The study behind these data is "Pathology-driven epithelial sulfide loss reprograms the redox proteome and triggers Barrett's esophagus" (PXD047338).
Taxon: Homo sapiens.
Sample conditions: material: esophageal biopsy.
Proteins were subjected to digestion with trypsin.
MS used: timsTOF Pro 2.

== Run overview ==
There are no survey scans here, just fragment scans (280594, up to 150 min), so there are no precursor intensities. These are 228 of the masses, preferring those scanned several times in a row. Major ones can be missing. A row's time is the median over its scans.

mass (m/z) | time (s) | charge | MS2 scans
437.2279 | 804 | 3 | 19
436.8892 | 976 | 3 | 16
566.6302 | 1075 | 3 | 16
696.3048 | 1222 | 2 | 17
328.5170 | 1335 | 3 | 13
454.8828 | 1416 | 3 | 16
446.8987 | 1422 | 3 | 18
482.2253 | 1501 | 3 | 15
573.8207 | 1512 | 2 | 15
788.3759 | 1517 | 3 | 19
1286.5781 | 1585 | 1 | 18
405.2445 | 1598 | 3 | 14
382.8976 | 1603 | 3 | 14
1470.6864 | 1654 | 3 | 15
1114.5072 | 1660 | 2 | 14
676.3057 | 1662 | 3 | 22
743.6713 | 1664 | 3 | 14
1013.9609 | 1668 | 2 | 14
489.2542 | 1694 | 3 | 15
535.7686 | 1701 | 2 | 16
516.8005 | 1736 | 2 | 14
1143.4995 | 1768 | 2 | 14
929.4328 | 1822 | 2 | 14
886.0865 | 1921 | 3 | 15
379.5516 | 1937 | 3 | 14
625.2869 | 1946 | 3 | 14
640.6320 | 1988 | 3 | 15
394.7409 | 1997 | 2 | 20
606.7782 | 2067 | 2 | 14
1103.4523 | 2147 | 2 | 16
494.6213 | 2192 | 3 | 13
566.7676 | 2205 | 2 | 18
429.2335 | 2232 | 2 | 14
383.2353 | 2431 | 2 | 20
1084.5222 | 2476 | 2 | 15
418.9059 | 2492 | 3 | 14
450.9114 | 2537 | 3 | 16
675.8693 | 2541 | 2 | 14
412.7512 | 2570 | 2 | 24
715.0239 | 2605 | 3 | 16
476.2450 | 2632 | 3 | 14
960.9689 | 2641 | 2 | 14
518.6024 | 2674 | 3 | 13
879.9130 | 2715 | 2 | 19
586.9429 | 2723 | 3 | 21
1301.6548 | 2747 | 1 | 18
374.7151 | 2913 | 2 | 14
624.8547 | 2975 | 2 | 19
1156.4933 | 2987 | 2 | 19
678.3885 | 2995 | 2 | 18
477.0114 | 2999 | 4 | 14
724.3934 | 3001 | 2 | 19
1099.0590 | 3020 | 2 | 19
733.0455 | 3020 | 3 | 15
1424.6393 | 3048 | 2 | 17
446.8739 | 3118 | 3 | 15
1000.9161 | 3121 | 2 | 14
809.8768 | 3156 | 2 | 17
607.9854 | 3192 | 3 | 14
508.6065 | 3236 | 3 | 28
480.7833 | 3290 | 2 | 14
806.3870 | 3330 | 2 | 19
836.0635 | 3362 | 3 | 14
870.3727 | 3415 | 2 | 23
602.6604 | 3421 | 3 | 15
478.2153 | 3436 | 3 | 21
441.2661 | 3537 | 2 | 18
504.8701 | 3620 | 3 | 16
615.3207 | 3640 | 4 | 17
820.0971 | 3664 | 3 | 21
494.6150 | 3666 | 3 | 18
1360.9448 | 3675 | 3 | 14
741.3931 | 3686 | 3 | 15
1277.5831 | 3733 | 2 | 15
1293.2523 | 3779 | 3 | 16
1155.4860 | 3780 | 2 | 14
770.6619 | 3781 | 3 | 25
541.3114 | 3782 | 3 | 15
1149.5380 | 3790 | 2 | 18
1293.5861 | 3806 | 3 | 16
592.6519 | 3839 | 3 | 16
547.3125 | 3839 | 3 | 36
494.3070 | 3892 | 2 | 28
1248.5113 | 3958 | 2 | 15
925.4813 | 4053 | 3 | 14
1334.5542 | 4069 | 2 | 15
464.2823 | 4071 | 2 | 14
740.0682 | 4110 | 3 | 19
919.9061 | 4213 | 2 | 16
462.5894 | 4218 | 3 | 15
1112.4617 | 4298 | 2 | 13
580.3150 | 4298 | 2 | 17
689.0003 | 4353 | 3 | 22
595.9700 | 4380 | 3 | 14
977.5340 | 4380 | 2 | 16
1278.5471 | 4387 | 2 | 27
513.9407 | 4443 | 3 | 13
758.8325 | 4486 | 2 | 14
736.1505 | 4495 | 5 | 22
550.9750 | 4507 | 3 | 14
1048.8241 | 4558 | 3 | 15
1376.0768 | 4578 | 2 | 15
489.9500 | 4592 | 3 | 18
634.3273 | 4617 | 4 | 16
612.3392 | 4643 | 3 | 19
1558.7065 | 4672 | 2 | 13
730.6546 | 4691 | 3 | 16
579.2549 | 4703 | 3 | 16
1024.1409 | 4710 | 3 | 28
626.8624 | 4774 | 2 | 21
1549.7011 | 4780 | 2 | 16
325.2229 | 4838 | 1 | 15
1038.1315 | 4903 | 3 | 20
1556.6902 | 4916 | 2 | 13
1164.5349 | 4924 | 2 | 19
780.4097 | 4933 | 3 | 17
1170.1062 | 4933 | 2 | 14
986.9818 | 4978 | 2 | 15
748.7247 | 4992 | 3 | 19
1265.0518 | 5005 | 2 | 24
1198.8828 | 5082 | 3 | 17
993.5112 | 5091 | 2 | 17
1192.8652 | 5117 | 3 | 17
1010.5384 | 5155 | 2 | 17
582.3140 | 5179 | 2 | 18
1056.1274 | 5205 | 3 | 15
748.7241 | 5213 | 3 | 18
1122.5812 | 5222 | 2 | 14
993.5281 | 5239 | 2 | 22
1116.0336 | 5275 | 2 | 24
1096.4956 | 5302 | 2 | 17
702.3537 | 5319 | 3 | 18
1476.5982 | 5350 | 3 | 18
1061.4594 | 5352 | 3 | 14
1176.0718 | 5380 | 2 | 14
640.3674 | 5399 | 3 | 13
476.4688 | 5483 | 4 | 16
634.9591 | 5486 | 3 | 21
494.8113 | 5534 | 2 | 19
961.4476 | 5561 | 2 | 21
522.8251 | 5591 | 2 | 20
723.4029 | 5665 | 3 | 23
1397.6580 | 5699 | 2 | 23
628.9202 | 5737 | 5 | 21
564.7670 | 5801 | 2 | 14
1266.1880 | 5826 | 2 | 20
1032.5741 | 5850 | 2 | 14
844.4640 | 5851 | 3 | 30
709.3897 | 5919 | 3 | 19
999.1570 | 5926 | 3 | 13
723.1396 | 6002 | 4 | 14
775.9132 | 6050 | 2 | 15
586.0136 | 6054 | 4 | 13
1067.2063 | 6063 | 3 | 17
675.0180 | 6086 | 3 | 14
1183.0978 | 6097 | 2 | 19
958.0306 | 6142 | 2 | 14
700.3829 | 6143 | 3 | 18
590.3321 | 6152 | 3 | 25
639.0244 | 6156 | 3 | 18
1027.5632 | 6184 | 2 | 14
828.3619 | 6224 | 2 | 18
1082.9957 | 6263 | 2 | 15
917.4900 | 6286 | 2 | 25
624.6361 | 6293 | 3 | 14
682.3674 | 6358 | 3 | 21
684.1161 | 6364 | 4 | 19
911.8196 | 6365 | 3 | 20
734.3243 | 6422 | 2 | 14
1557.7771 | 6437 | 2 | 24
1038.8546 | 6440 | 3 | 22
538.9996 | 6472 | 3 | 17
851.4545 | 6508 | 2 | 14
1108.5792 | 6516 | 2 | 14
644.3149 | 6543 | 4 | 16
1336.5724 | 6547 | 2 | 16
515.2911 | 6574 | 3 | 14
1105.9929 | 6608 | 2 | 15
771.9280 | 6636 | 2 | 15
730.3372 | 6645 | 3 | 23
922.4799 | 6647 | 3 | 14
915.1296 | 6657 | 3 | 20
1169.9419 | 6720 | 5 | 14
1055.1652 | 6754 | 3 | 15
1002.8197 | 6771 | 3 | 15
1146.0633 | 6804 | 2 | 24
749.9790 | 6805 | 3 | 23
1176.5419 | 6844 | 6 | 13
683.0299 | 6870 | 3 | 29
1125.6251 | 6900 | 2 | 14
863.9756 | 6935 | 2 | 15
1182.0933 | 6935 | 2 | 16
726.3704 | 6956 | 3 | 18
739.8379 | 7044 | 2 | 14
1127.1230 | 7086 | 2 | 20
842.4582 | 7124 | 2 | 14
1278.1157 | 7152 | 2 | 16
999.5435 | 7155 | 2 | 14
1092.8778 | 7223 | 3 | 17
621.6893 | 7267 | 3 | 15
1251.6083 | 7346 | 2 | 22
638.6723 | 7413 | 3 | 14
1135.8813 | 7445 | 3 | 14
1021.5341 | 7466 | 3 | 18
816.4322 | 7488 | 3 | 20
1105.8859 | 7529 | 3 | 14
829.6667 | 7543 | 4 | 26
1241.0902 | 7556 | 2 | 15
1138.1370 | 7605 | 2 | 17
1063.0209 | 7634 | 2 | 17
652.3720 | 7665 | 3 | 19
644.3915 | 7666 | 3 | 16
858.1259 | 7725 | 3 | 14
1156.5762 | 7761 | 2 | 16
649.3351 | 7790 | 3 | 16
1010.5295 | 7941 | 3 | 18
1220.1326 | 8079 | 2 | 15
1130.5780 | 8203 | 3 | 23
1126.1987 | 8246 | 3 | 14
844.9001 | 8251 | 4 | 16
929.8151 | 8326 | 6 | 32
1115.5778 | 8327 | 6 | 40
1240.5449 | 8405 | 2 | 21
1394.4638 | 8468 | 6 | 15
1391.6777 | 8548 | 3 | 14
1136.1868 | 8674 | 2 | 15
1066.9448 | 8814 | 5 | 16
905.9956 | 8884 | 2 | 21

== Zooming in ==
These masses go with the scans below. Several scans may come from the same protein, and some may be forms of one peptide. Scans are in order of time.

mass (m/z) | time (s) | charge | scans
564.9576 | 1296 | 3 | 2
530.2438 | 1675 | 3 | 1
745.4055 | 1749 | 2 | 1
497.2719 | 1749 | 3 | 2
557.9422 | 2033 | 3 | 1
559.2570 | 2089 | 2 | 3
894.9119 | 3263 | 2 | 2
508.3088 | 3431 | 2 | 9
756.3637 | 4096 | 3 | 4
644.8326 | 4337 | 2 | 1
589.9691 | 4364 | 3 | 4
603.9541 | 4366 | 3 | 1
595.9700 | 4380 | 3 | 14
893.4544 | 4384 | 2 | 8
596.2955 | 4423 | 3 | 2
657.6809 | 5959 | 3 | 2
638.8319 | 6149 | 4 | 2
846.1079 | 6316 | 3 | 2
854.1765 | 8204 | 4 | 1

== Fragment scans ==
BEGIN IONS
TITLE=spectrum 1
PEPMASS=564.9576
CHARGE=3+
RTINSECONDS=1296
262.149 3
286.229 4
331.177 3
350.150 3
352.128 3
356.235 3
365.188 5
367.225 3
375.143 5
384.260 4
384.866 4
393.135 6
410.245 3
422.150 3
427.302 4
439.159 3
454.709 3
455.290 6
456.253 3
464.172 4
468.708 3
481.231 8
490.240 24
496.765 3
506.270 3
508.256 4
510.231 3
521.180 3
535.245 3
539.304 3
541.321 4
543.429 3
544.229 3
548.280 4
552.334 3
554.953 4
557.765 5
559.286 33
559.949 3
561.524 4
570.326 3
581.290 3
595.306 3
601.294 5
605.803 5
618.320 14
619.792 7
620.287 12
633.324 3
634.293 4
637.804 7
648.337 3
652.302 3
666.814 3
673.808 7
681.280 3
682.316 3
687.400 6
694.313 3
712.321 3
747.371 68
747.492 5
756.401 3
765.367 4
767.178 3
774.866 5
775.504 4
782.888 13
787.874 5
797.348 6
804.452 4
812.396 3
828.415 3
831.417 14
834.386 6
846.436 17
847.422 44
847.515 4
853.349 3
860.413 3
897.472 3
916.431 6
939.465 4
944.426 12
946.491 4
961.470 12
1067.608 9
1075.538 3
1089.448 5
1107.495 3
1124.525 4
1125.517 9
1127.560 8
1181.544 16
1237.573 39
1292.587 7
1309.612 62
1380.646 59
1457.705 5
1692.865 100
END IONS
Peak annotations:
- 262.15: y2
- 490.24: y4
- 618.32: y5
- 747.37: y6
- 846.44: y7
- 961.47: y8
- 481.23: y8^2
- 1124.53: y9
- 1181.54: y10
- 619.79: y11^2
- 1309.61: y12
- 1380.65: y13
- 782.89: y15^2
- 384.26: b4
- 455.29: b5
- 847.42: b9
- 946.49: b10
- 1075.54: b11
- 601.29: y5-17
- 365.19: y6-18^2
- 828.42: y7-18
- 944.43: y8-17
- 1107.50: y9-17
- 1292.59: y12-17
- 682.32: y13-17^2
- 367.23: b4-17
- 427.30: a5
- 559.29: prec-17^3
- 1692.87: prec
- 393.14: internal GGYD
Match: KALAAGGYDVEKNNSR (confidence 99%)
Protein: Histone H1.5 (H1-5, P16401)

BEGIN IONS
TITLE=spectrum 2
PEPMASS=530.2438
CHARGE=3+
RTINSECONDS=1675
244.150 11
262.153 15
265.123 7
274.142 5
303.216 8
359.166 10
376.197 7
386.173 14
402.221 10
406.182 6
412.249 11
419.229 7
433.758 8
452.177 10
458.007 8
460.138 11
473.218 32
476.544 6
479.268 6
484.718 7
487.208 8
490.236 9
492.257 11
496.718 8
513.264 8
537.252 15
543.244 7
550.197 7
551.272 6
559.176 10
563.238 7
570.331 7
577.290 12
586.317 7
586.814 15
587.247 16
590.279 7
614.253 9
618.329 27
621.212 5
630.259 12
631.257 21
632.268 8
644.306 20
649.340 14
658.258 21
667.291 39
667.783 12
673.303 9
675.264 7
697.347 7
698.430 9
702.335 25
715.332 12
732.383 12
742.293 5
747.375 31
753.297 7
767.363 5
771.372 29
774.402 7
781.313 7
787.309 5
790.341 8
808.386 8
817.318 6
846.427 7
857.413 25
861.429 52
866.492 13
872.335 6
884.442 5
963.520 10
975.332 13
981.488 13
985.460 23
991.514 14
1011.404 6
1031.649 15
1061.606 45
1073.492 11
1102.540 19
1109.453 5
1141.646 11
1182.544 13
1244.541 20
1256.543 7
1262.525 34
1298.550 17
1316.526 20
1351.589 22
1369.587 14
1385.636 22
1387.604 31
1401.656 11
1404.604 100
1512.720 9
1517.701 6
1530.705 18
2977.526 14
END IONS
Compared with scan 1, the neutral mass is about 104.14 Da lighter. Recurring here: scan 1's y2, y4, y5, y6 and y7.
Peak annotations:
- 262.15: y2
- 376.20: y3
- 490.24: y4
- 618.33: y5
- 747.38: y6
- 846.43: y7
- 1262.53: y11
- 667.29: y12^2
- 1404.60: y13
- 1517.70: y14
- 359.17: y3-17
- 473.22: y4-17
- 1244.54: y11-18
- 1316.53: y12-17
- 1387.60: y13-17
Match: ALAAGGYDVEKNNSR, carrying an aluminium ion in place of three protons (+23.958 Da) at an undetermined site (confidence 90%)
Protein: Histone H1.5 (H1-5, P16401)

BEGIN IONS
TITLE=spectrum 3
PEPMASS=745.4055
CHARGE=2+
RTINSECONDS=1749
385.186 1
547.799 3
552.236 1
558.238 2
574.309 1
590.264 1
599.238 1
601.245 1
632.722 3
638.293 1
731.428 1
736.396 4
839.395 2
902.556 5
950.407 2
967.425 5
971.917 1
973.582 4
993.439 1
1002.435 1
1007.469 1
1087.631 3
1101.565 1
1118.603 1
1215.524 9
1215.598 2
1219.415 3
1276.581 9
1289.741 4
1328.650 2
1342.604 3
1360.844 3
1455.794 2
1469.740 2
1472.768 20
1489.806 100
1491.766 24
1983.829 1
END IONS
Peak annotations:
- 902.56: y7
- 973.58: y8
- 1087.63: y9
- 1289.74: y11
- 1101.57: b10
- 1215.60: b11
- 736.40: prec-18^2
- 1489.81: prec
Match: EATTNAPFRLNKK (confidence 90%)
Protein: Leukocyte elastase inhibitor (SERPINB1, P30740)

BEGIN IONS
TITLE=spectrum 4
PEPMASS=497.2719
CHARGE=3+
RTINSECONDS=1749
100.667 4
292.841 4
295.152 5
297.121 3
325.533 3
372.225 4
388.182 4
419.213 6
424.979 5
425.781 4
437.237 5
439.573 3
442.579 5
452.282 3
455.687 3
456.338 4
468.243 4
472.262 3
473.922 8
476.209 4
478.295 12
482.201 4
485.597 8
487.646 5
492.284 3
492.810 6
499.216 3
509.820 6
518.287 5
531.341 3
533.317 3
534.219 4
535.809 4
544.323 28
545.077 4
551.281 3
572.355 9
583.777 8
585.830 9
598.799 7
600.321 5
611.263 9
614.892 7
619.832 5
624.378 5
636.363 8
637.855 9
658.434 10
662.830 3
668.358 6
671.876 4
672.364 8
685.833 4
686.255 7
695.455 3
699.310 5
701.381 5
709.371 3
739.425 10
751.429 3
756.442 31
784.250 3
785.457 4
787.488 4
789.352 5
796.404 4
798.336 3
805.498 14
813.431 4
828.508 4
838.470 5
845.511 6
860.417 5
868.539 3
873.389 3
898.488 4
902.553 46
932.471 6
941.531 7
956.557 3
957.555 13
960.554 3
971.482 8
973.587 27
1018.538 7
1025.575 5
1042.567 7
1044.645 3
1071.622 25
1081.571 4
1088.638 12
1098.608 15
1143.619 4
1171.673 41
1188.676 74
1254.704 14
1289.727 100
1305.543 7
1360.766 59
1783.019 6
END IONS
Same neutral mass as scan 3, at another charge and at about the same time. Recurring here: that scan's y7, y8 and y11.
Peak annotations:
- 658.43: y5
- 805.50: y6
- 902.55: y7
- 973.59: y8
- 544.32: y9^2
- 1188.68: y10
- 1289.73: y11
- 1360.77: y12
- 551.28: b10^2
- 672.36: b12^2
- 372.23: y3-17
- 956.56: y8-17
- 535.81: y9-17^2
- 1171.67: y10-17
- 585.83: y10-18^2
- 636.36: y11-18^2
- 671.88: y12-18^2
- 499.22: b5-18
- 388.18: internal ATTN
- 472.26: internal APFR
Match: EATTNAPFRLNKK (confidence 99%)
Protein: Leukocyte elastase inhibitor (SERPINB1, P30740)

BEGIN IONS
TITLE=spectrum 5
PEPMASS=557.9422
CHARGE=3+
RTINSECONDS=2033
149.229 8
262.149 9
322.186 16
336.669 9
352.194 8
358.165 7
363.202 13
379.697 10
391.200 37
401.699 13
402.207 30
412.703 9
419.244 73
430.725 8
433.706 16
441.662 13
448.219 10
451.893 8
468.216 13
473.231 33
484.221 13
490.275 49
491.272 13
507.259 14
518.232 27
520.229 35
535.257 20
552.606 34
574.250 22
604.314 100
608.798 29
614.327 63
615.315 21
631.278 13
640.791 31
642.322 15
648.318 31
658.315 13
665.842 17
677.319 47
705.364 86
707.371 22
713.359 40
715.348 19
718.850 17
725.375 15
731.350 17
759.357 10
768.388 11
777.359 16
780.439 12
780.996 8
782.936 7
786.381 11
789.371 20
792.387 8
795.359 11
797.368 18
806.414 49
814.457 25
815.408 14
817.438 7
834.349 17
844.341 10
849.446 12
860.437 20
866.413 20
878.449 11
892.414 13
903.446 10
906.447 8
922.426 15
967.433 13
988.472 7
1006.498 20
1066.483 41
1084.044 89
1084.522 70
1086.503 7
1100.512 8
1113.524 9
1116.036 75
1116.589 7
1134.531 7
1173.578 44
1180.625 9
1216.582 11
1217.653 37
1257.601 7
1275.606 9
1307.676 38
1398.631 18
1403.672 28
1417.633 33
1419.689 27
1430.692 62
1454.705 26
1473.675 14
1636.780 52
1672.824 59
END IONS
Peak annotations:
- 322.19: y2
- 419.24: y3
- 490.28: y4
- 604.31: y5
- 705.36: y6
- 806.41: y7
- 1006.50: y9
- 391.20: b3
- 795.36: b6
- 866.41: b7
- 433.71: b7^2
- 402.21: y3-17
- 860.44: y8-17
- 430.73: y8-17^2
- 988.47: y9-18
- 1116.59: y10-18
- 520.23: b4-18
- 648.32: b5-18
- 777.36: b6-18
- 363.20: a3
Match: DKFM(+15.99)KEATTNAPFR (confidence 99%)
Protein: Leukocyte elastase inhibitor (SERPINB1, P30740)

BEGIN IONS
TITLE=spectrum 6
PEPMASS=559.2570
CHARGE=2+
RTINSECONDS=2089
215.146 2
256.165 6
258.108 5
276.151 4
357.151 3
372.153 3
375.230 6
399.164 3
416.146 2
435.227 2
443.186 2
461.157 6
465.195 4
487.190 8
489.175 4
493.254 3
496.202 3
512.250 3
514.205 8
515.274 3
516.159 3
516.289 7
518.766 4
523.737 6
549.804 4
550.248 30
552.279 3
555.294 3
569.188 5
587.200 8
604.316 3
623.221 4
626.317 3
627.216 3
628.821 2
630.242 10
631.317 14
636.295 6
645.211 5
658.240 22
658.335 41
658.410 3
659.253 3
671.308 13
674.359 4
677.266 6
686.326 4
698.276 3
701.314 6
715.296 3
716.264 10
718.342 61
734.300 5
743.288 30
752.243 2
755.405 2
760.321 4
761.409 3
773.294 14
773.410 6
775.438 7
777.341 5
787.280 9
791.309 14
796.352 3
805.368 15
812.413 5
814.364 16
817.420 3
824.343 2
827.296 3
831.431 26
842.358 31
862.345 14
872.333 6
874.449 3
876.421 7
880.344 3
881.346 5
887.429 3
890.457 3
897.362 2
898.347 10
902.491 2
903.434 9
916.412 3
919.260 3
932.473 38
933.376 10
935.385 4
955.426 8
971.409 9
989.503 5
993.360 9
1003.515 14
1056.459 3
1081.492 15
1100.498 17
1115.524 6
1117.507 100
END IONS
Peak annotations:
- 276.15: y2
- 375.23: y3
- 514.21: y4
- 677.27: y5
- 734.30: y6
- 791.31: y7
- 862.35: y8
- 933.38: y9
- 523.74: y10^2
- 256.17: b3
- 604.32: b7
- 743.29: b8
- 842.36: b9
- 971.41: b10
- 496.20: y4-18
- 659.25: y5-18
- 716.26: y6-18
- 773.29: y7-18
- 824.34: b9-18
- 715.30: a8
- 814.36: a9
- 550.25: prec-18^2
- 1117.51: prec
Match: ALAAGGYDVEK plus an aluminium ion in place of three protons (+23.958 Da), site not determined (confidence 90%)
Protein: Histone H1.5 (H1-5, P16401)

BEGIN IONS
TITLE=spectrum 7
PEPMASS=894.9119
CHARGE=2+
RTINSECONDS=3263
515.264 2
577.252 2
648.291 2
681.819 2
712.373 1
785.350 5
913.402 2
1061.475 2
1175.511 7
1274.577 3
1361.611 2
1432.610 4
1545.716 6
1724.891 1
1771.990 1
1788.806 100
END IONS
Peak annotations:
- 577.25: y5
- 648.29: y6
- 785.35: y7
- 913.40: y8
- 1175.51: y10
- 1274.58: y11
- 1361.61: y12
- 1432.61: y13
- 1545.72: y14
- 1788.81: prec
Match: GADLASVDFQHASEDAR (confidence 99%)
Protein: Leukocyte elastase inhibitor (SERPINB1, P30740)

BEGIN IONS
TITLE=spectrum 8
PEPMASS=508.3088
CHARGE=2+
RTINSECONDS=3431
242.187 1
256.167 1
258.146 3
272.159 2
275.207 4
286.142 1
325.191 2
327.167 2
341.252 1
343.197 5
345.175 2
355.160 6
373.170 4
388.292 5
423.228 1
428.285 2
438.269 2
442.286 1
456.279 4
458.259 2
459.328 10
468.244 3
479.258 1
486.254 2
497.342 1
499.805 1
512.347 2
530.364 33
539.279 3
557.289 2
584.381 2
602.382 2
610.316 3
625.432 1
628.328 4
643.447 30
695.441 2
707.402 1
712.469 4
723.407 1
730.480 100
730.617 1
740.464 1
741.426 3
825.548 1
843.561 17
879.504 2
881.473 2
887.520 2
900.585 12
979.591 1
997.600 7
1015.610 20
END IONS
Peak annotations:
- 275.21: y2
- 388.29: y3
- 459.33: y4
- 530.36: y5
- 643.45: y6
- 730.48: y7
- 843.56: y8
- 900.59: y9
- 286.14: b3
- 373.17: b4
- 486.25: b5
- 557.29: b6
- 628.33: b7
- 712.47: y7-18
- 825.55: y8-18
- 442.29: y9-17^2
- 355.16: b4-18
- 468.24: b5-18
- 539.28: b6-18
- 610.32: b7-18
- 723.41: b8-18
- 258.15: a3
- 345.18: a4
- 458.26: a5
- 1015.61: prec
- 242.19: internal LK
- 256.17: internal LAA
- 272.16: internal SLA
- 343.20: internal SLAA
Match: N(+0.98)GLSLAALKK (confidence 99%)
Protein: Histone H1.5 (H1-5, P16401)

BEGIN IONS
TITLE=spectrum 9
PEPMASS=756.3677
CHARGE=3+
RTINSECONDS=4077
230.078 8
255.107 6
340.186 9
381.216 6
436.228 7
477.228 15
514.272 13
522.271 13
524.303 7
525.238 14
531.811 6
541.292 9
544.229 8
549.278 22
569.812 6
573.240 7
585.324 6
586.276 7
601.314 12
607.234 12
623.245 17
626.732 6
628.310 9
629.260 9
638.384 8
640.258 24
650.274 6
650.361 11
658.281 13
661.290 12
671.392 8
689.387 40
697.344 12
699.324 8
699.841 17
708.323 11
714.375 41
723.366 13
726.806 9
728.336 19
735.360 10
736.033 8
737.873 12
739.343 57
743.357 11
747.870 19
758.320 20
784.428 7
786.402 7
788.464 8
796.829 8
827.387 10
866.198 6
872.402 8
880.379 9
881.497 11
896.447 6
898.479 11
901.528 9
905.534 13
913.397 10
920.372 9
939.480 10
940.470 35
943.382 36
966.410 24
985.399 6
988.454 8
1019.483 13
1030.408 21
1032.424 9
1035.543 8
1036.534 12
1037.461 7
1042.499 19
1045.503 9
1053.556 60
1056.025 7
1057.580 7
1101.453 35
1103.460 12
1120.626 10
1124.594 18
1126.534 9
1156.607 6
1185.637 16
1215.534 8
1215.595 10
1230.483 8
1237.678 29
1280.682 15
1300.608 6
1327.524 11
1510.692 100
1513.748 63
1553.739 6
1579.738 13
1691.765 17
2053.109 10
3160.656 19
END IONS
Peak annotations:
- 525.24: y4
- 640.26: y5
- 943.38: y8
- 1030.41: y9
- 1101.45: y10
- 714.38: b7
- 940.47: b9
- 1053.56: b10
- 1237.68: b12
- 1037.46: y10-64
- 697.34: b7-17
- 1035.54: b10-18
- 1036.53: b10-17
- 340.19: internal IPE
- 524.30: internal PELLA
Match: GQTEGKIPELLASGM(+15.99)VDNM(+31.99)TK (confidence 40%)
Protein: Leukocyte elastase inhibitor (SERPINB1, P30740), if the peptide is right

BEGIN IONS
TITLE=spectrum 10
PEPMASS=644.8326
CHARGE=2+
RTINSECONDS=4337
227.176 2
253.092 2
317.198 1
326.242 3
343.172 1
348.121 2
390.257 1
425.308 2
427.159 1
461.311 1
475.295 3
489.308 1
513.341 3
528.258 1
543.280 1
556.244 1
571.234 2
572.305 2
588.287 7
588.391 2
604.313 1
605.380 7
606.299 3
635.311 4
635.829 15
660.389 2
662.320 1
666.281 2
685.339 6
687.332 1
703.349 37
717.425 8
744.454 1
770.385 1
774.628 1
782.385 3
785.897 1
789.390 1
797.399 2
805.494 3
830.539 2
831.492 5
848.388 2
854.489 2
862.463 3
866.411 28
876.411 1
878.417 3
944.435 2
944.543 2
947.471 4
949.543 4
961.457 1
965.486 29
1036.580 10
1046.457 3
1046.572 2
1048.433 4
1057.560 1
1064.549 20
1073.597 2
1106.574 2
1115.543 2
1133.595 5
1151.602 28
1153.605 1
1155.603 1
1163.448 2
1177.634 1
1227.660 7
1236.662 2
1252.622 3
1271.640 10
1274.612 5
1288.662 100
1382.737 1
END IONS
Peak annotations:
- 605.38: y5
- 805.49: y7
- 949.54: y9
- 1036.58: y10
- 1151.60: y11
- 253.09: b2
- 427.16: b4
- 944.44: b9
- 1133.60: y11-18
- 666.28: b7-18
- 635.83: prec-18^2
- 1288.66: prec
Match: HN(+0.98)SSGSILFLGR (confidence 99%)
Protein: Leukocyte elastase inhibitor (SERPINB1, P30740)

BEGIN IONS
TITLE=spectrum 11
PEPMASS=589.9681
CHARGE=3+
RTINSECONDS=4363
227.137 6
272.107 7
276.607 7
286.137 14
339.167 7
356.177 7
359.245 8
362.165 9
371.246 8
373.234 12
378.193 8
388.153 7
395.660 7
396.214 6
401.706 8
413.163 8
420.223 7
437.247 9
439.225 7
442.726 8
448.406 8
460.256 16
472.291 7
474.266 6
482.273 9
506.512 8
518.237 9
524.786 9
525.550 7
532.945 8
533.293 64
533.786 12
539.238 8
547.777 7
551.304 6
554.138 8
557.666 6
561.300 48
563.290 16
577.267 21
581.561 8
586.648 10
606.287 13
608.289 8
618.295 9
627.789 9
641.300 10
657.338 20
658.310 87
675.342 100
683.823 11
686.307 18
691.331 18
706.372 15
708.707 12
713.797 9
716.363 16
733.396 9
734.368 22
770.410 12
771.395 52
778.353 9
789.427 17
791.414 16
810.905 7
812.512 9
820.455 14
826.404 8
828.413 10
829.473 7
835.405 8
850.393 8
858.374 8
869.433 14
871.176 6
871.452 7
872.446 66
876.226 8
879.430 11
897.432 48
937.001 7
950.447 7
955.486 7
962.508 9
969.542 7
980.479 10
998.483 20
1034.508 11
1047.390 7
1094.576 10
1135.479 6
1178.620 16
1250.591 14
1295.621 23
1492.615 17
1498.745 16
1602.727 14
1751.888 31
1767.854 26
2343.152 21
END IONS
Peak annotations:
- 359.25: y3
- 474.27: y4
- 561.30: y5
- 675.34: y6
- 871.45: y8
- 1034.51: y9
- 1250.59: y11
- 810.91: y14^2
- 734.37: b6
- 897.43: b7
- 980.48: b8
- 657.34: y6-18
- 658.31: y6-17
- 770.41: y7-18
- 771.40: y7-17
- 371.25: b3-18
- 716.36: b6-18
- 879.43: b7-18
- 706.37: a6
- 869.43: a7
Match: FKLEESYT(-18.01)LNSDLAR (confidence 45%)
Protein: Leukocyte elastase inhibitor (SERPINB1, P30740), if the peptide is right

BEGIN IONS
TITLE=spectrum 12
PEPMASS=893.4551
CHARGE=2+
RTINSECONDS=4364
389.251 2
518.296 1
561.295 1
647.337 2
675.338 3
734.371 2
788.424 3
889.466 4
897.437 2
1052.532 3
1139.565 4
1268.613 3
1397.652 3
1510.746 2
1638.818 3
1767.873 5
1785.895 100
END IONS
Peak annotations:
- 561.30: y5
- 675.34: y6
- 788.42: y7
- 889.47: y8
- 1052.53: y9
- 1139.57: y10
- 1268.61: y11
- 1397.65: y12
- 1510.75: y13
- 1638.82: y14
- 389.25: b3
- 518.30: b4
- 647.34: b5
- 734.37: b6
- 897.44: b7
- 1785.90: prec
Match: FKLEESYTLNSDLAR (confidence 99%)
Protein: Leukocyte elastase inhibitor (SERPINB1, P30740)

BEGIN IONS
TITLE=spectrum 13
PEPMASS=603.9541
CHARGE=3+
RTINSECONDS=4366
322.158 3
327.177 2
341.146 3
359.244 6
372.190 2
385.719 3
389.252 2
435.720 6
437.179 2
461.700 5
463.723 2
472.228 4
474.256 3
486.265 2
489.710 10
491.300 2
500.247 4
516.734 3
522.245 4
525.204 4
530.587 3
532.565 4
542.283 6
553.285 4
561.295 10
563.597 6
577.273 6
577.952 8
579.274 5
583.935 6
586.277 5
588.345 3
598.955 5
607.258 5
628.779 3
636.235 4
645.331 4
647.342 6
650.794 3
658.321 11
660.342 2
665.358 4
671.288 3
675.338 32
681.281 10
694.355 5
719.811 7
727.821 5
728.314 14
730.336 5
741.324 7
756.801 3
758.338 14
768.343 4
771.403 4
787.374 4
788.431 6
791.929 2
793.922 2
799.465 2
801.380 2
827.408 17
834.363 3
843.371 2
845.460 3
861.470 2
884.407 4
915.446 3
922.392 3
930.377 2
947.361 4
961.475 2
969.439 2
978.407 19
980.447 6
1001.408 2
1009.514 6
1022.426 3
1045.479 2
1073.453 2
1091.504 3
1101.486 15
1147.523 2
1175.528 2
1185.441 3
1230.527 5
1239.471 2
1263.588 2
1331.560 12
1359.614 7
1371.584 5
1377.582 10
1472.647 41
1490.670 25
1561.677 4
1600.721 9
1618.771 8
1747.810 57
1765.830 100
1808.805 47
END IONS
Peak annotations:
- 359.24: y3
- 474.26: y4
- 561.30: y5
- 675.34: y6
- 788.43: y7
- 389.25: b3
- 671.29: b5
- 758.34: b6
- 1022.43: b8
- 658.32: y6-17
- 771.40: y7-17
- 385.72: y7-18^2
Match: FKLEESYTLNSDLAR, carrying an aluminium ion in place of three protons (+23.958 Da) at an undetermined site (confidence 40%)
Protein: Leukocyte elastase inhibitor (SERPINB1, P30740), if the peptide is right

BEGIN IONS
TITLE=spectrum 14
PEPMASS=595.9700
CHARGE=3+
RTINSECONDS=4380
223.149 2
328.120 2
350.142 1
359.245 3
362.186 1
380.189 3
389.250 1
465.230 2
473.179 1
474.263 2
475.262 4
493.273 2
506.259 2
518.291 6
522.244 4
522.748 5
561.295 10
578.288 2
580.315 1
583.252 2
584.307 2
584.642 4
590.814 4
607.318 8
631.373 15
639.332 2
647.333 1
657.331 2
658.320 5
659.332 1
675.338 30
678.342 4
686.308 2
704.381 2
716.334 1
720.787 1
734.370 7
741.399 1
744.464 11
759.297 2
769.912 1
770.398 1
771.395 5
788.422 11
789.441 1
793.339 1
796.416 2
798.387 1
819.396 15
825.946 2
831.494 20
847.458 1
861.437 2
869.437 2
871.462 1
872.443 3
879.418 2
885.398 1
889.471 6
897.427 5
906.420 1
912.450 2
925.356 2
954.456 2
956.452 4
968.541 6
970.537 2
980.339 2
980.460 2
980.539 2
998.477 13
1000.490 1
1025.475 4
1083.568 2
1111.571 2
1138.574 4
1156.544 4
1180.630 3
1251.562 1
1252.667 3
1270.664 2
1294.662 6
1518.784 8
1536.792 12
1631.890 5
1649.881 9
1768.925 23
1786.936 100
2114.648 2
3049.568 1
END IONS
Same neutral mass as scan 12, in a different charge state and at about the same time. The peaks in common include that scan's b4, b5, b6, b7, y5, y6, y7 and y8.
Peak annotations:
- 359.25: y3
- 474.26: y4
- 561.30: y5
- 675.34: y6
- 788.42: y7
- 889.47: y8
- 389.25: b3
- 518.29: b4
- 647.33: b5
- 734.37: b6
- 897.43: b7
- 998.48: b8
- 1111.57: b9
- 657.33: y6-18
- 658.32: y6-17
- 770.40: y7-18
- 771.40: y7-17
- 871.46: y8-18
- 872.44: y8-17
- 1251.56: y11-17
- 879.42: b7-18
- 980.46: b8-18
- 869.44: a7
- 465.23: internal SYTL
Match: FKLEESYTLNSDLAR (confidence 99%)
Protein: Leukocyte elastase inhibitor (SERPINB1, P30740)
Probably co-isolated: HLEINPDHSIIETLR, 3+, precursor 596.33. Ions: b3 380.19, b4 493.27, b5 607.32, y5 631.37, b7 819.40, y7 831.49, b8 956.45, y8 968.54, y9 1083.57, y10 1180.63, y11 1294.66, y13 1536.79, y14 1649.88

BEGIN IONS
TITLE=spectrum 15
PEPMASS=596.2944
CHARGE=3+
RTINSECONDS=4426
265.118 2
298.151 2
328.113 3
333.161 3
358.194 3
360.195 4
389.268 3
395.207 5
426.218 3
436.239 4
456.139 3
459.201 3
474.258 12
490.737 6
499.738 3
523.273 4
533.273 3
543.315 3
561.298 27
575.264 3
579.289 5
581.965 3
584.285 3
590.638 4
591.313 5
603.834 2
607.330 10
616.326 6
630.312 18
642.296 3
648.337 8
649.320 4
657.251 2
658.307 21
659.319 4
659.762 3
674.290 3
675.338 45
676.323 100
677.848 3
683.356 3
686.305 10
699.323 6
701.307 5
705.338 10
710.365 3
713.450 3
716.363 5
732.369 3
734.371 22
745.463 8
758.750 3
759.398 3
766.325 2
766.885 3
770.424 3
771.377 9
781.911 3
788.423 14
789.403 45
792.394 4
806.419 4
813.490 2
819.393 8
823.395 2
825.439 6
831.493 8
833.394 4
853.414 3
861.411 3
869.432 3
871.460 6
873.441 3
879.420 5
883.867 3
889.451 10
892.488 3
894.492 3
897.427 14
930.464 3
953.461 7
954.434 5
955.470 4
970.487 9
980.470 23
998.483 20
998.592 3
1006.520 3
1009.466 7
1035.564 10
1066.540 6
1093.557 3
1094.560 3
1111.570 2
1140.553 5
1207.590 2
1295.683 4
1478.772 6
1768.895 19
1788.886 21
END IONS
Relative to scan 12, this peptide measures about 0.97 Da heavier. Recurring here: scan 12's b6, b7 and y5. Moved by the same mass: that scan's y7 to 789.40, y10 to 1140.55.
Peak annotations:
- 474.26: y4
- 561.30: y5
- 676.32: y6
- 789.40: y7
- 395.21: y7^2
- 1140.55: y10
- 734.37: b6
- 897.43: b7
- 998.48: b8
- 499.74: b8^2
- 1111.57: b9
- 771.38: b13^2
- 658.31: y6-18
- 873.44: y8-17
- 630.31: b5-17
- 716.36: b6-18
- 879.42: b7-18
- 980.47: b8-18
- 490.74: b8-18^2
- 1093.56: b9-18
- 1094.56: b9-17
- 869.43: a7
- 970.49: a8
- 265.12: internal YT
Match: FKLEESYTLN(+0.98)SDLAR (confidence 95%)
Protein: Leukocyte elastase inhibitor (SERPINB1, P30740)

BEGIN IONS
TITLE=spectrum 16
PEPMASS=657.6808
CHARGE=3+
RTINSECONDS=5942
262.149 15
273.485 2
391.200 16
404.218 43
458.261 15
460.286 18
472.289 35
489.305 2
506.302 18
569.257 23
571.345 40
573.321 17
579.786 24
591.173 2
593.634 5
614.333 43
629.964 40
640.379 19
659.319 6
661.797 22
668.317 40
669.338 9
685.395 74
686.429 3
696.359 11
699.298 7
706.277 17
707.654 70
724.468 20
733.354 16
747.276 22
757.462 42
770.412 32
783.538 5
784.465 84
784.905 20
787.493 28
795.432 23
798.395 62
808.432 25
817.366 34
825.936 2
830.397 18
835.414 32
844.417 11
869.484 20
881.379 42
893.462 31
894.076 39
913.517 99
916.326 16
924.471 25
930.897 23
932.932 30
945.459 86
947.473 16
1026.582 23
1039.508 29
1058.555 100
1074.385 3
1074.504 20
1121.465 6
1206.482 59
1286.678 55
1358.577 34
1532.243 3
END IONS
Peak annotations:
- 472.29: y4
- 571.35: y5
- 685.40: y6
- 784.47: y7
- 913.52: y8
- 1026.58: y9
- 798.40: b7
- 945.46: b8
- 1058.56: b9
- 1286.68: b11
- 784.91: b14-18^2
- 569.26: internal PENLD
Match: TKPENLDFIEVNVSLPR (confidence 90%)
Protein: Leukocyte elastase inhibitor (SERPINB1, P30740)

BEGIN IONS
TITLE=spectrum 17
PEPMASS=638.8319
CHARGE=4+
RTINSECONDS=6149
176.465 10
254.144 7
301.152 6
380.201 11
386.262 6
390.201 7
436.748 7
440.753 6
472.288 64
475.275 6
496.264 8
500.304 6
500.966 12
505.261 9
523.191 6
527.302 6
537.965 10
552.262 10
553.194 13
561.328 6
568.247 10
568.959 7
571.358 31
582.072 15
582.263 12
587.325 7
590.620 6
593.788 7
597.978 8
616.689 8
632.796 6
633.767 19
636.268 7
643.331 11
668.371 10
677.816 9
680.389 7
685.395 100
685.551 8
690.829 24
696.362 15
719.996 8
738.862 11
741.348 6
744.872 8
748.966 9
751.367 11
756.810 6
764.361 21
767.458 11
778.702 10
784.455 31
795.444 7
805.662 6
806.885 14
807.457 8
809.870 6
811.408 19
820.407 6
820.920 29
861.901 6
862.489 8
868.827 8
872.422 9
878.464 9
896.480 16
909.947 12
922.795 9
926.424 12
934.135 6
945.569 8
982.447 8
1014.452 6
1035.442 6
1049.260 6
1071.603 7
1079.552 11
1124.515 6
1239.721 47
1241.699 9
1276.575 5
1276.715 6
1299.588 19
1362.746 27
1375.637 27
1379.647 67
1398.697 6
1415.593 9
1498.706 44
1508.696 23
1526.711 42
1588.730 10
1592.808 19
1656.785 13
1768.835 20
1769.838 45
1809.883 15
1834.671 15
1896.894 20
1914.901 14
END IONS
Peak annotations:
- 472.29: y4
- 571.36: y5
- 685.40: y6
- 784.46: y7
- 587.33: y10^2
- 582.26: b4
- 811.41: b6
- 1379.65: b11
- 1526.71: b12
- 820.41: b13^2
- 1768.84: b14
- 668.37: y6-17
- 896.48: y8-17
- 1508.70: b12-18
- 390.20: internal FIE
Match: LHEW(+15.99)TKPENLDFIEVNVSLPR (confidence 35%)
Protein: Leukocyte elastase inhibitor (SERPINB1, P30740), if the peptide is right

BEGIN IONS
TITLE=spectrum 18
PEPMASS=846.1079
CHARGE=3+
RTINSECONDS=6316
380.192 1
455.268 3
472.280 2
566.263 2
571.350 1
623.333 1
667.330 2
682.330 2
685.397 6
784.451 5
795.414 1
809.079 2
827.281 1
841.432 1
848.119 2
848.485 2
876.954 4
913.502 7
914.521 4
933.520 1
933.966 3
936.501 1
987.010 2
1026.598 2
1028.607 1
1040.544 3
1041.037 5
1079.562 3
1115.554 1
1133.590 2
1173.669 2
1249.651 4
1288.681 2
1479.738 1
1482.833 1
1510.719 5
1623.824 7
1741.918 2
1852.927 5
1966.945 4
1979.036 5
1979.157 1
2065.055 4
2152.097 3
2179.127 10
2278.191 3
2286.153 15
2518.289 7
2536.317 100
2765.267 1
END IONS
Relative to scan 16, the neutral mass is about 565.28 Da heavier. Shared peaks include that scan's y4, y5, y6, y8 and y9. Moved by the same mass: scan 16's b8 to 1510.72 (b12 here), b9 to 1623.82 (b13 here).
Peak annotations:
- 472.28: y4
- 571.35: y5
- 685.40: y6
- 913.50: y8
- 1026.60: y9
- 1173.67: y10
- 1288.68: y11
- 1741.92: y15
- 2286.15: y19
- 380.19: b3
- 566.26: b4
- 667.33: b5
- 795.41: b6
- 682.33: b11^2
- 1510.72: b12
- 1623.82: b13
- 2065.06: b17
- 2152.10: b18
- 455.27: y4-17
- 2536.32: prec
Match: LHEWTKPENLDFIEVNVSLPR (confidence 99%)
Protein: Leukocyte elastase inhibitor (SERPINB1, P30740)

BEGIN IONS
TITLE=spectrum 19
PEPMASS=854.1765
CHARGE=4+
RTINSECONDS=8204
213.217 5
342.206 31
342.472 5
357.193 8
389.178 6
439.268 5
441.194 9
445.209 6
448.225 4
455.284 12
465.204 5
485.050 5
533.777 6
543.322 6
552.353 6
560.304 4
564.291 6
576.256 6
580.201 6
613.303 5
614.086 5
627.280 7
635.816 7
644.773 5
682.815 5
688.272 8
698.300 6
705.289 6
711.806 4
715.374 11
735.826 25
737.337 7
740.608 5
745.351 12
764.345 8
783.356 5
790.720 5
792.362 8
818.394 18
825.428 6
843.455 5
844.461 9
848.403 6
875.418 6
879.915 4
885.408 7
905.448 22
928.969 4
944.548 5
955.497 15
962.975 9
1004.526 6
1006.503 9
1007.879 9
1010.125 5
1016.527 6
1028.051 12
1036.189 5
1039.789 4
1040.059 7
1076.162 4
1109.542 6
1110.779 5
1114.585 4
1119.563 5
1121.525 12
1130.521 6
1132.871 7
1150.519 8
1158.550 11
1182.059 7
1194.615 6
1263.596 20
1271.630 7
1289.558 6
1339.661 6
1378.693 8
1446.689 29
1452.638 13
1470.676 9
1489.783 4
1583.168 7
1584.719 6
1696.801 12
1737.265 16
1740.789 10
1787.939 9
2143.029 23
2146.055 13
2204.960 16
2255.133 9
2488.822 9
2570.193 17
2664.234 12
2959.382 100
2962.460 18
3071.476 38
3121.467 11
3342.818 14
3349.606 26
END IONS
Peak annotations:
- 1006.50: y9
- 560.30: y10^2
- 1470.68: y13
- 735.83: y13^2
- 792.36: y14^2
- 1696.80: y15
- 905.45: y16^2
- 2143.03: y19
- 2959.38: y26
- 342.21: b3
- 455.28: b4
- 843.46: b7
- 1158.55: b10
- 1271.63: b11
- 1452.64: y13-18
- 783.36: y14-18^2
- 1119.56: y20-18^2
- 3121.47: b28-18
- 389.18: internal PYQ
Match: VLELPYQGEELSM(+15.99)VILLPDDIEDESTGLKK and an aluminium ion in place of three protons (+23.958 Da), position not fixed by the fragments (confidence 40%)
Protein: Leukocyte elastase inhibitor (SERPINB1, P30740), if the peptide is right

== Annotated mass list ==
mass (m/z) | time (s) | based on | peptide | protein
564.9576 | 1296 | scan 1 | KALAAGGYDVEKNNSR | H1-5
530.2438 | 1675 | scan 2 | ALAAGGYDVEKNNSR plus an aluminium ion in place of three protons (+23.958 Da), site not determined | H1-5
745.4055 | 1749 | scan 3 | EATTNAPFRLNKK | SERPINB1
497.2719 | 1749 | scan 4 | EATTNAPFRLNKK | SERPINB1
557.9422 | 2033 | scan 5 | DKFM(+15.99)KEATTNAPFR | SERPINB1
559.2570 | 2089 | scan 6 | ALAAGGYDVEK with an aluminium ion in place of three protons (+23.958 Da); the site is not settled | H1-5
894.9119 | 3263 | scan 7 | GADLASVDFQHASEDAR | SERPINB1
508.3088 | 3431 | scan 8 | N(+0.98)GLSLAALKK | H1-5
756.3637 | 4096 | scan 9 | GQTEGKIPELLASGM(+15.99)VDNM(+31.99)TK (only a guess) | SERPINB1, if the peptide is right
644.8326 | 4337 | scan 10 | HN(+0.98)SSGSILFLGR | SERPINB1
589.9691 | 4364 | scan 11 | FKLEESYT(-18.01)LNSDLAR (only a guess) | SERPINB1, if the peptide is right
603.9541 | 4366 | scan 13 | FKLEESYTLNSDLAR and an aluminium ion in place of three protons (+23.958 Da), position not fixed by the fragments (only a guess) | SERPINB1, if the peptide is right
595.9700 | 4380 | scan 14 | FKLEESYTLNSDLAR | SERPINB1
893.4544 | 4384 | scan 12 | FKLEESYTLNSDLAR | SERPINB1
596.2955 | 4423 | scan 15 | FKLEESYTLN(+0.98)SDLAR | SERPINB1
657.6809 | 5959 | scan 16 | TKPENLDFIEVNVSLPR | SERPINB1
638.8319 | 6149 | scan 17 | LHEW(+15.99)TKPENLDFIEVNVSLPR (only a guess) | SERPINB1, if the peptide is right
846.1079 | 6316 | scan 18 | LHEWTKPENLDFIEVNVSLPR | SERPINB1
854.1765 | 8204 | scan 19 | VLELPYQGEELSM(+15.99)VILLPDDIEDESTGLKK and an aluminium ion in place of three protons (+23.958 Da), position not fixed by the fragments (only a guess) | SERPINB1, if the peptide is right

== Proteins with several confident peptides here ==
- Scans 1, 2, 6 and 8: 4 peptides of Histone H1.5 (H1-5, P16401). These scans cover residues 58-82 of its 226 residues.
- Scans 3, 4, 5, 7, 10, 12, 14, 15, 16 and 18: 7 peptides of Leukocyte elastase inhibitor (SERPINB1, P30740). These scans cover residues 113-129, 173-190, 255-290 and 364-375 of its 379 residues. Scans 9, 11, 13, 17 and 19 may belong here too.